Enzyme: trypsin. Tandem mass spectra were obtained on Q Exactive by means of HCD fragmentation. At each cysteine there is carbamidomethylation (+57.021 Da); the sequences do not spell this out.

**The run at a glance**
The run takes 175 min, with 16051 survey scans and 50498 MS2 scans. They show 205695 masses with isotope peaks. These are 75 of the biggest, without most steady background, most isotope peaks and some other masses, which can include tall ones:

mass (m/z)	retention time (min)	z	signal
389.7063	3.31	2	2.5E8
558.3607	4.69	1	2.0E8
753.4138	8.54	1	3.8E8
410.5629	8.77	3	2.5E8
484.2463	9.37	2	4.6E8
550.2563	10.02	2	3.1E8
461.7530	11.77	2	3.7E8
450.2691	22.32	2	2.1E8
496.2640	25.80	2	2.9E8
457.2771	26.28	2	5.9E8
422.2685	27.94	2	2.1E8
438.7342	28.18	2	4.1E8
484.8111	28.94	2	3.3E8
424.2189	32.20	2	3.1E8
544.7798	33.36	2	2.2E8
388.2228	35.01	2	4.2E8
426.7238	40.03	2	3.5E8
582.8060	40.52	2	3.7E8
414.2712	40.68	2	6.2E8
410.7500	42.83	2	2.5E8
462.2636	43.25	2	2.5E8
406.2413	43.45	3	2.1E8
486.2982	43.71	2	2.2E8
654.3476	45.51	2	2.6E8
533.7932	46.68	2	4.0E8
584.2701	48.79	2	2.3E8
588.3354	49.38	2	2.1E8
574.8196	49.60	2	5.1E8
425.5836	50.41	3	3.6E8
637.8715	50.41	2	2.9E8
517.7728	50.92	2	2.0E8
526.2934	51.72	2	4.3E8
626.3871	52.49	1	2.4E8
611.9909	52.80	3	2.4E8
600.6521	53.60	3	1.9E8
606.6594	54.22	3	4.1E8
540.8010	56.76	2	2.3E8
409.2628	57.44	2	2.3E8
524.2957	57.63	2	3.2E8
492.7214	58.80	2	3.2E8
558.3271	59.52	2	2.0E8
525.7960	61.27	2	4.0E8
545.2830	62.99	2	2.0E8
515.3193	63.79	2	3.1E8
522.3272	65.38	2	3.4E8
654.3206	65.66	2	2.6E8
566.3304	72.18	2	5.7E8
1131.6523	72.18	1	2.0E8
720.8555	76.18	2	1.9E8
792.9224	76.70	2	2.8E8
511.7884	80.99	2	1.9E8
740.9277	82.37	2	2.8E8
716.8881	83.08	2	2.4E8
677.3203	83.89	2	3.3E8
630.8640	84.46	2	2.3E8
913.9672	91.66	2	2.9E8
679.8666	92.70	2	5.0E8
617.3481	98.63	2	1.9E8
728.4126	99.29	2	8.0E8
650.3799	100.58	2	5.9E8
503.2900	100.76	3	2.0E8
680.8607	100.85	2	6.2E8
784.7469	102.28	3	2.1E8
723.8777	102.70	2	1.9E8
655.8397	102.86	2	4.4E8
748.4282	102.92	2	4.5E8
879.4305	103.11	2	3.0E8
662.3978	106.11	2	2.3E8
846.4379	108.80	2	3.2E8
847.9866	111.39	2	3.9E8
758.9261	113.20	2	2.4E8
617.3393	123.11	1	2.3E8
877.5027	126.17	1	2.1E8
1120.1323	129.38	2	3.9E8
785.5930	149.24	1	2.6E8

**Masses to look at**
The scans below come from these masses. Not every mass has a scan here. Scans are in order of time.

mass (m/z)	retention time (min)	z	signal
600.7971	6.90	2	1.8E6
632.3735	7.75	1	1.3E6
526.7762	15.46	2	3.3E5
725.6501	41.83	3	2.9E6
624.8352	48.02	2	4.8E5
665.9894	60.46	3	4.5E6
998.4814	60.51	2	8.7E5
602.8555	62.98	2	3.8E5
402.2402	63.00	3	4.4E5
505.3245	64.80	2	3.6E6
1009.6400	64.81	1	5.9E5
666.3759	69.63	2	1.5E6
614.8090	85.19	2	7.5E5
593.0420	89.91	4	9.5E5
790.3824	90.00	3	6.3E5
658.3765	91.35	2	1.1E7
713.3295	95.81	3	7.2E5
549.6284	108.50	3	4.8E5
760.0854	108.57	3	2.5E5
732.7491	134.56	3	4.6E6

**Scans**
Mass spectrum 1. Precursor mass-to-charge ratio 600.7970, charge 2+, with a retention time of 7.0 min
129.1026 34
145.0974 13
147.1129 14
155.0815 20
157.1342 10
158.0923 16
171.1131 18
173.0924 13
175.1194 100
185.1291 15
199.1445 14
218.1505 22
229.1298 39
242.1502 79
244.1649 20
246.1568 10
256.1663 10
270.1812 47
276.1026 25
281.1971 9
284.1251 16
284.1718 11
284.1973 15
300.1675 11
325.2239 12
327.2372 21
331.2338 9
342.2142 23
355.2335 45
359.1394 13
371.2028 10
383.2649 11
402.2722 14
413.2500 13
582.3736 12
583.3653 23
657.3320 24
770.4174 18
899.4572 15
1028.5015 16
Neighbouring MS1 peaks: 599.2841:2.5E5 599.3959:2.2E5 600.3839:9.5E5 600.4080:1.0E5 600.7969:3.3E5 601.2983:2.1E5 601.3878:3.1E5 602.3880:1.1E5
Labelled peaks: none made
What it could be: no reliable match

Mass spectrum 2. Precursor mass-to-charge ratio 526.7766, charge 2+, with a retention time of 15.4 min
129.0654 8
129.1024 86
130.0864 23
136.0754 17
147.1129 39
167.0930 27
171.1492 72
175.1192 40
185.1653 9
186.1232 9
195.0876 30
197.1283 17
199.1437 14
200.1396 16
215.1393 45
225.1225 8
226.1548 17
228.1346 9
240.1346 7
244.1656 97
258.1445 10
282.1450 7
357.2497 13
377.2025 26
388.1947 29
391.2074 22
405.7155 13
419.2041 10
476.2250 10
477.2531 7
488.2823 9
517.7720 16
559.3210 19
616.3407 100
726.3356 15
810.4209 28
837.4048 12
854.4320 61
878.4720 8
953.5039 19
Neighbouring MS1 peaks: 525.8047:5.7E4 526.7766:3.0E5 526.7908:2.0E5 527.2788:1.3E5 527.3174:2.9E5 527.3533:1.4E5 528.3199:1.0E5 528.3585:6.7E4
Labelled peaks:
ion	m/z
y6	616.3407
a2	215.1393
y1	175.1192
y8	810.4209
y7++	377.2025
y5	559.3210
precursor-H2O++	517.7720
y8++	405.7155
b4-H2O	419.2041
b5-H2O	476.2250
y4	488.2823
b2-H2O	225.1225
b3-H2O	282.1450
What it could be:
1. EIGHGALAER (secure)

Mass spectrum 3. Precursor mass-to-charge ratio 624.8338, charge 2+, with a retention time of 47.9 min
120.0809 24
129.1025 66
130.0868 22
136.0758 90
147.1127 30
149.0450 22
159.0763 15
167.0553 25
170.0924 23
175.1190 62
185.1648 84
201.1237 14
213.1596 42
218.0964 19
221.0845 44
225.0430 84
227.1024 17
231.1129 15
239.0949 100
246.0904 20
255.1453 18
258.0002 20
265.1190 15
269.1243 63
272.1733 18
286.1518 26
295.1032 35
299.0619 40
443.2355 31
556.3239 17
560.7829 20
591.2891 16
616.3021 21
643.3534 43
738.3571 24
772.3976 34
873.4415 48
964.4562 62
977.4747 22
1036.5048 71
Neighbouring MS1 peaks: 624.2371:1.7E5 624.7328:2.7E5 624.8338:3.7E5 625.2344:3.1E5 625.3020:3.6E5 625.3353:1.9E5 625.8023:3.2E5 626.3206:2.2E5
Labelled peaks:
ion	m/z
immonium Y	136.0758
a2	185.1648
y9	1036.5048
internal GNP	269.1243
y1	175.1190
y8	873.4415
y6	643.3534
b2	213.1596
y7	772.3976
y4	443.2355
y2	272.1733
y2-NH3	255.1453
y5	556.3239
What it could be:
1. LVYTESIGNPR (secure)

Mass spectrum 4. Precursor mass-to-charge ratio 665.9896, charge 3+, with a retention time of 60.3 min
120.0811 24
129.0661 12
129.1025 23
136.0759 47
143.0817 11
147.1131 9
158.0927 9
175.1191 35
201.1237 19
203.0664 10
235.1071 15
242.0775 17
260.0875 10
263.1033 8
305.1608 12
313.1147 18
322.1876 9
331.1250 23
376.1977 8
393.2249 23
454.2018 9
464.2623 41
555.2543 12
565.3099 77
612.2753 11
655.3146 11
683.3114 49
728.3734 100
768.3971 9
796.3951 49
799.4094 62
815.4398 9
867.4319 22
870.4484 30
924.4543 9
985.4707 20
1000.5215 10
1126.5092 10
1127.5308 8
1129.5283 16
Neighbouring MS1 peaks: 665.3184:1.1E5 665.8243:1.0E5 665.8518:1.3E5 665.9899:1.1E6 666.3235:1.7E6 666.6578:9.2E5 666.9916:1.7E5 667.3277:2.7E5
Labelled peaks:
ion	m/z
y6	728.3734
y5	565.3099
y7	799.4094
b9	796.3951
b8	683.3114
immonium Y	136.0759
y4	464.2623
y1	175.1191
y8	870.4484
immonium F	120.0811
internal AGSD	331.1250
y3	393.2249
b10	867.4319
y9	985.4707
internal GSD-H2O	242.0775
y11	1129.5283
internal AY	235.1071
y2-NH3	305.1608
b6	555.2543
internal GA	129.0661
b7	612.2753
b2	143.0817
a8	655.3146
internal SD	203.0664
b13	1126.5092
internal GSD	260.0875
b5	454.2018
y2	322.1876
b11	924.4543
y1-NH3	158.0927
a9	768.3971
y3-NH3	376.1977
What it could be:
1. AASSHTGAIAGSDAAYTAAFR (secure)

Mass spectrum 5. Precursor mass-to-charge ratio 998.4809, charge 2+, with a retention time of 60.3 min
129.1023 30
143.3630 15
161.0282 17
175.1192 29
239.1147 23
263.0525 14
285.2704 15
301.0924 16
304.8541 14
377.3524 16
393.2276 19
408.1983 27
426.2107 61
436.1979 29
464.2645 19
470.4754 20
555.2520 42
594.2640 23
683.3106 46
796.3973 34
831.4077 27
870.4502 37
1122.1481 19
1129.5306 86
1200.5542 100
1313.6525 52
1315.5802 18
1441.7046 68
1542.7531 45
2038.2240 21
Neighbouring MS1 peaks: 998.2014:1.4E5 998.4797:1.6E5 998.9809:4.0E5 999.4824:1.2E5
Same neutral mass as scan 4, in a different charge state and at about the same time. Shared peaks include that scan's b6, b8, b9, y1, y3, y4, y8 and y11.
Labelled peaks:
ion	m/z
y12	1200.5542
y11	1129.5306
y15	1441.7046
y13	1313.6525
b8	683.3106
y16	1542.7531
b6	555.2520
y8	870.4502
b9	796.3973
b5-H2O	436.1979
y1	175.1192
y17-H2O++	831.4077
internal HT	239.1147
b7-H2O	594.2640
y3	393.2276
y4	464.2645
What it could be:
1. AASSHTGAIAGSDAAYTAAFR (probable)

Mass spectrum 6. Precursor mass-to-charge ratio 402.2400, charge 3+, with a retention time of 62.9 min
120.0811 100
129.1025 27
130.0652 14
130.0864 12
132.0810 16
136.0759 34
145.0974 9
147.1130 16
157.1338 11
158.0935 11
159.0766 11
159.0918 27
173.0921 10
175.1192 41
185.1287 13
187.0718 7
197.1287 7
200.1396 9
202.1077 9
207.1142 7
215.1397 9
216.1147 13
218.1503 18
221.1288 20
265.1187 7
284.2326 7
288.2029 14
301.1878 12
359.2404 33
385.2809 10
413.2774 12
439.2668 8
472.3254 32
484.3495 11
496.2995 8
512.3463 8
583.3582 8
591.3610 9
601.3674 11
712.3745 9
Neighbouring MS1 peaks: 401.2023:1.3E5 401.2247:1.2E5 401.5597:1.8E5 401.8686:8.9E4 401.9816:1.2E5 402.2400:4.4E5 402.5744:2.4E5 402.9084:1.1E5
Labelled peaks:
ion	m/z
immonium F	120.0811
y1	175.1192
y3	359.2404
y4	472.3254
y2	288.2029
internal LA	185.1287
y5++	301.1878
internal LA-CO	157.1338
y1-NH3	158.0935
y5	601.3674
y5-H2O	583.3582
b4-H2O	439.2668
What it could be:
1. KLQSFELALR (secure)

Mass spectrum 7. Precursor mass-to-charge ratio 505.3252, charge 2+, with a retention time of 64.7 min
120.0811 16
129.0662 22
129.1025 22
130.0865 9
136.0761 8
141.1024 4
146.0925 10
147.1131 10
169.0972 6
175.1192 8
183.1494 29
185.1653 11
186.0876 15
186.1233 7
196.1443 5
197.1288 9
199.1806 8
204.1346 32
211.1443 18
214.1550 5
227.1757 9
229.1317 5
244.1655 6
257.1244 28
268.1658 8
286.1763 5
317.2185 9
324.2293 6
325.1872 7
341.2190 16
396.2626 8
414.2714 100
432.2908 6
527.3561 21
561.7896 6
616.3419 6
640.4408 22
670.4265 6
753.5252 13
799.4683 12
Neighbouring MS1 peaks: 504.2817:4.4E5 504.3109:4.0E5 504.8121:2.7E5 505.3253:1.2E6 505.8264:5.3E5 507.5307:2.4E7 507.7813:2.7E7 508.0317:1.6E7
Labelled peaks:
ion	m/z
y4	414.2714
y2	204.1346
internal LP-CO	183.1494
b3	257.1244
y6	640.4408
b2	129.0662
y1-H2O	129.1025
y5	527.3561
internal LP	211.1443
internal GQ	186.0876
y7	753.5252
y1	147.1131
y3	317.2185
internal LL	227.1757
y1-NH3	130.0865
internal LL-CO	199.1806
internal PLG	268.1658
y4-H2O	396.2626
y2-H2O	186.1233
internal LLP	324.2293
a3	229.1317
What it could be:
1. AGQLLLPLGK (secure)

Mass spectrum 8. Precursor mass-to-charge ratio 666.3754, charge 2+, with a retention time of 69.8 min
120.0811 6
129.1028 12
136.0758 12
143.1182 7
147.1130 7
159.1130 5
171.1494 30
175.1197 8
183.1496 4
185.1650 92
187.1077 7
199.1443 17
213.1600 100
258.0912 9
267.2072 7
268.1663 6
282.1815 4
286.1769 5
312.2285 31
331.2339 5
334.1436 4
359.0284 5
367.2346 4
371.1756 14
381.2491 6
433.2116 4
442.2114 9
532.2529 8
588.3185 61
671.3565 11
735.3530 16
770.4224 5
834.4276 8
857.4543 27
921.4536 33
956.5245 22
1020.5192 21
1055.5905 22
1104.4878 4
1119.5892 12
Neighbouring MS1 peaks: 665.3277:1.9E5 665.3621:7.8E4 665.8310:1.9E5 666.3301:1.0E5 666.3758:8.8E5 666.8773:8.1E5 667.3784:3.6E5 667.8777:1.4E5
Labelled peaks:
ion	m/z
b2	213.1600
a2	185.1650
y5	588.3185
y8	921.4536
b3	312.2285
internal VV-CO	171.1494
y8-CH4SO	857.4543
y9-CH4SO	956.5245
y10-CH4SO	1055.5905
y9	1020.5192
internal VV	199.1443
y6	735.3530
internal PCL	371.1756
y10	1119.5892
y1-H2O	129.1028
y6-CH4SO	671.3565
internal PC	258.0912
internal PCLA	442.2114
y7	834.4276
internal VS	187.1077
y1	147.1130
internal VVS-H2O	268.1663
internal VS-CO	159.1130
y7-CH4SO	770.4224
y3	331.2339
internal VVS	286.1769
internal VSVM[+15.9949]	433.2116
internal SVM[+15.9949]	334.1436
What it could be:
1. LVVVSVM[+15.9949]PCLAK (secure)

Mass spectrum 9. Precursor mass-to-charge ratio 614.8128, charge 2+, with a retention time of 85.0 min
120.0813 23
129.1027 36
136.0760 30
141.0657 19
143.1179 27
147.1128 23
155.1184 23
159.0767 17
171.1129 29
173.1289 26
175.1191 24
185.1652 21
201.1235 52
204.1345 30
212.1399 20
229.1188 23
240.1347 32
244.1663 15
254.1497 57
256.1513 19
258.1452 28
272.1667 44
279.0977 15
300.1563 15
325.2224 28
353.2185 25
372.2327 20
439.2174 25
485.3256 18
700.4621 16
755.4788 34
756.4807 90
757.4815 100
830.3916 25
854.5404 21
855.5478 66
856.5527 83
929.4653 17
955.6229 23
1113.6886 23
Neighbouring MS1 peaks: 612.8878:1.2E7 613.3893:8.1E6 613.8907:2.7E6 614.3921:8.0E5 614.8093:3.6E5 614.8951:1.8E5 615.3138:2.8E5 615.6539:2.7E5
Labelled peaks:
ion	m/z
y1-H2O	129.1027
immonium Y	136.0760
y2-H2O	258.1452
y6	830.3916
y3	439.2174
y1	147.1128
y7	929.4653
a2	159.0767
b3	300.1563
What it could be:
1. ADIVDYIYEK (probable)

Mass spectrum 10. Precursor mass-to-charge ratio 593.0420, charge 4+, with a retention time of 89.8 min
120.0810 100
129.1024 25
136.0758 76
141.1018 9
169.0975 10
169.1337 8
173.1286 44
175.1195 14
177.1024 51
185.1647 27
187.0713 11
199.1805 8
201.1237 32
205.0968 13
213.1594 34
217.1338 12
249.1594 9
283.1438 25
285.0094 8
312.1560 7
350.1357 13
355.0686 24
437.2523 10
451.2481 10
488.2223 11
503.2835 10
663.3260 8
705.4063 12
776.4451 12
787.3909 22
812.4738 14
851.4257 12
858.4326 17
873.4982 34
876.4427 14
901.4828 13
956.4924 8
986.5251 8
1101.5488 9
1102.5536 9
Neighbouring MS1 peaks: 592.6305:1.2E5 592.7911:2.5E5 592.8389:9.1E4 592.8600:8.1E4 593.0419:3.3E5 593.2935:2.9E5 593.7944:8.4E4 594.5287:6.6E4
Labelled peaks:
ion	m/z
immonium F	120.0810
immonium Y	136.0758
a2	177.1024
y6	787.3909
y7	858.4326
y1	175.1195
internal GEY	350.1357
b2	205.0968
y14++	851.4257
internal GE	187.0713
internal AP	169.0975
y9 isotope	1102.5536
internal AP-CO	141.1018
y9	1101.5488
y11-NH3++	663.3260
y8	986.5251
What it could be:
1. GFGEYIPFDQIDKAPEEKER at M+1 (probable)

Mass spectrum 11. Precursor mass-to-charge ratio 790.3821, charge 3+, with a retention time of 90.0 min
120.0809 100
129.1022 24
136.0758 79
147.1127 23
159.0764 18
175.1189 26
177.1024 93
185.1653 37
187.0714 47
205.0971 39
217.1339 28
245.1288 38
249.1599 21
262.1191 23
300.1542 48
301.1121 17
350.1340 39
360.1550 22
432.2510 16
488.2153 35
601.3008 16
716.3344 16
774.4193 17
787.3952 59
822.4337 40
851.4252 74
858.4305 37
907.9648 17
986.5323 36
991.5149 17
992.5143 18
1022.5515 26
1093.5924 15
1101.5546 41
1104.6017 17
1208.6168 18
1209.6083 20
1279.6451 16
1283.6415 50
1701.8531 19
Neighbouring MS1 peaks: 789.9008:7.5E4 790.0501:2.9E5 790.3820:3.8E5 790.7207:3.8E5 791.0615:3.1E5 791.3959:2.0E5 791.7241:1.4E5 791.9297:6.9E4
Labelled peaks:
ion	m/z
immonium F	120.0809
a2	177.1024
immonium Y	136.0758
y14++	851.4252
y6	787.3952
internal GE	187.0714
y9	1101.5546
internal GEY	350.1340
b2	205.0971
internal PF	245.1288
y7	858.4305
y8	986.5323
internal PFDQ	488.2153
internal PF-CO	217.1339
y1	175.1189
b3	262.1191
internal PFD	360.1550
y14	1701.8531
internal GE-CO	159.0764
y15++	907.9648
internal PFDQI	601.3008
What it could be:
1. GFGEYIPFDQIDKAPEEKER at M+1 (probable)

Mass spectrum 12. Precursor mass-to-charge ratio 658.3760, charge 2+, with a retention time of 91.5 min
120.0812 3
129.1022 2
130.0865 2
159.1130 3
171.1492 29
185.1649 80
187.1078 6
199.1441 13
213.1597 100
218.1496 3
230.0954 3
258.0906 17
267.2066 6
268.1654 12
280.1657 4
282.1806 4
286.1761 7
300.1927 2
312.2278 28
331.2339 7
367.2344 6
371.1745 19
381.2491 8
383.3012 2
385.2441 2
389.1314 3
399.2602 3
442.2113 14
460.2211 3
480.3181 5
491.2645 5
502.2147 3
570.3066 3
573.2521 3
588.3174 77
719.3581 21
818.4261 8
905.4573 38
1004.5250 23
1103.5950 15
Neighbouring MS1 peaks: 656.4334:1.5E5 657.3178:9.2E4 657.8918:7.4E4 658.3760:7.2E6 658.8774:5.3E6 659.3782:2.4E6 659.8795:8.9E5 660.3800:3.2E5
Against scan 8, the neutral mass is about 16.00 Da lighter. Recurring here: scan 8's b2, b3, y3 and y5. Shifted by that mass: that scan's y6 to 719.3581, y7 to 818.4261, y8 to 905.4573, y9 to 1004.5250, y10 to 1103.5950.
Labelled peaks:
ion	m/z
b2	213.1597
a2	185.1649
y5	588.3174
y8	905.4573
internal VV-CO	171.1492
b3	312.2278
y9	1004.5250
y6	719.3581
internal PCL	371.1745
internal PC	258.0906
y10	1103.5950
internal PCLA	442.2113
internal VV	199.1441
internal VVS-H2O	268.1654
y7	818.4261
y3	331.2339
internal VVS	286.1761
internal VS	187.1078
b5-H2O	480.3181
y4	491.2645
internal MPC	389.1314
internal VS-CO	159.1130
internal PC-CO	230.0954
y2	218.1496
internal MPCL	502.2147
y1-H2O	129.1022
internal VVVS	385.2441
y1-NH3	130.0865
What it could be:
1. LVVVSVMPCLAK (secure)

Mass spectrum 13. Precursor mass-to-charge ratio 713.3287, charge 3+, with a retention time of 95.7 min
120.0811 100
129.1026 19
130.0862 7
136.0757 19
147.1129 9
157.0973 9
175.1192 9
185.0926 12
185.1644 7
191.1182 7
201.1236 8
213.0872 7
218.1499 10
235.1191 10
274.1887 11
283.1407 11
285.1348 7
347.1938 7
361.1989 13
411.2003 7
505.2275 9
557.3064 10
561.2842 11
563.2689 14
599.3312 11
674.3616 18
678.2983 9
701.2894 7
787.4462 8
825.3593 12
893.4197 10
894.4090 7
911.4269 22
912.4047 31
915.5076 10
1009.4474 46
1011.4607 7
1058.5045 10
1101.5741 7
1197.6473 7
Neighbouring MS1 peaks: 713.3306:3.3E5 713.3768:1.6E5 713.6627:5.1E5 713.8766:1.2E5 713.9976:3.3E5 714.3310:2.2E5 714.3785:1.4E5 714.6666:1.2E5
Labelled peaks:
ion	m/z
immonium F	120.0811
y9	1009.4474
y8	912.4047
b8	911.4269
y1-H2O	129.1026
y5	563.2689
internal PS	185.0926
y7	825.3593
b8-H2O	893.4197
b9	1058.5045
internal PH	235.1191
y2	218.1499
y9++	505.2275
y1	147.1129
y6	678.2983
internal PS-CO	157.0973
y2-NH3	201.1236
y1-NH3	130.0862
internal HF	285.1348
y3	347.1938
What it could be:
1. LPHFEASEFAPSFDSEEAK (secure)

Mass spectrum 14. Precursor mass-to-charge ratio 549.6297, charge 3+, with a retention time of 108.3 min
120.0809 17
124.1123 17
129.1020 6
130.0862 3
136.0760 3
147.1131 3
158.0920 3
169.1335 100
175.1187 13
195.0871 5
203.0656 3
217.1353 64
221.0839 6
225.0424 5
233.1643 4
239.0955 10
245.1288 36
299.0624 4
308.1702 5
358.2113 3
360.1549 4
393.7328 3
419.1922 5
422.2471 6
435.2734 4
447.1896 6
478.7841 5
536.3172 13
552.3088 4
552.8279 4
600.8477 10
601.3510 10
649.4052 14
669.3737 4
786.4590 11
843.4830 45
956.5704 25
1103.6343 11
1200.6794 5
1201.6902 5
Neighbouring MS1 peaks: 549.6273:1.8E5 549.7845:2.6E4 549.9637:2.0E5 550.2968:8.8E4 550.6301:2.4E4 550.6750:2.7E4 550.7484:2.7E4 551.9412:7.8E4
Labelled peaks:
ion	m/z
a2	217.1353
y7	843.4830
b2	245.1288
y8	956.5704
immonium F	120.0809
y5	649.4052
y1	175.1187
y4	536.3172
y6	786.4590
y9	1103.6343
y10++ isotope	601.3510
y10++	600.8477
b4	447.1896
y7++	422.2471
y8++	478.7841
a4	419.1922
y10 isotope	1201.6902
internal IGH	308.1702
y10	1200.6794
internal GH	195.0871
y3	435.2734
internal DPF	360.1549
internal PFI	358.2113
y6++	393.7328
internal SD	203.0656
y1-NH3	158.0920
What it could be:
1. LMSDPFIGHLTFLR (secure)

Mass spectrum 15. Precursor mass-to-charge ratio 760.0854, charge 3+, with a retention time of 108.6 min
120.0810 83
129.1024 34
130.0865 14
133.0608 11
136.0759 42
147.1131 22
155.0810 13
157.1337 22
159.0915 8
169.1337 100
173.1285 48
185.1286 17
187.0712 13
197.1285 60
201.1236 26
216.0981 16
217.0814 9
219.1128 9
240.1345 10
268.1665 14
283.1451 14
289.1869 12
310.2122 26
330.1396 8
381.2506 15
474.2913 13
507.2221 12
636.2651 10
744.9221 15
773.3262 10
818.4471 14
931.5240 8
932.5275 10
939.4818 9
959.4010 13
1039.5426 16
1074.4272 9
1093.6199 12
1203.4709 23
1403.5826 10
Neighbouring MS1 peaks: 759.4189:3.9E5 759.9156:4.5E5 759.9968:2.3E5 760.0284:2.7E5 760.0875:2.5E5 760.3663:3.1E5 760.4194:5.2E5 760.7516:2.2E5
Labelled peaks:
ion	m/z
immonium F	120.0810
a2	173.1285
y1-H2O	129.1024
b2	201.1236
y1	147.1131
y15++	744.9221
internal PGI	268.1665
y1-NH3	130.0865
y11	1093.6199
y3	289.1869
internal NSQ	330.1396
What it could be:
1. SLNSQIFPGIQGGPLMHVIAAK (probable)

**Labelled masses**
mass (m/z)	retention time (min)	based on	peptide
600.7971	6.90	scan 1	no label
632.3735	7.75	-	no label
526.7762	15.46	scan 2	EIGHGALAER
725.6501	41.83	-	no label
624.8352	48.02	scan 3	LVYTESIGNPR
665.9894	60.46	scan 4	AASSHTGAIAGSDAAYTAAFR
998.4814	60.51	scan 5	AASSHTGAIAGSDAAYTAAFR
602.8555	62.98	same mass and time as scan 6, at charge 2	KLQSFELALR
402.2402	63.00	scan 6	KLQSFELALR
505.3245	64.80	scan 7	AGQLLLPLGK
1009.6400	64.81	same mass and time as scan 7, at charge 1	AGQLLLPLGK
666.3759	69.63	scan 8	LVVVSVM[+15.9949]PCLAK
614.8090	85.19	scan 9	ADIVDYIYEK
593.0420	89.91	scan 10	GFGEYIPFDQIDKAPEEKER at M+1
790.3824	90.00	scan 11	GFGEYIPFDQIDKAPEEKER at M+1
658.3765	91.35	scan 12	LVVVSVMPCLAK
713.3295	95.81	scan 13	LPHFEASEFAPSFDSEEAK
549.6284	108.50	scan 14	LMSDPFIGHLTFLR
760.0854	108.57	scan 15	SLNSQIFPGIQGGPLMHVIAAK
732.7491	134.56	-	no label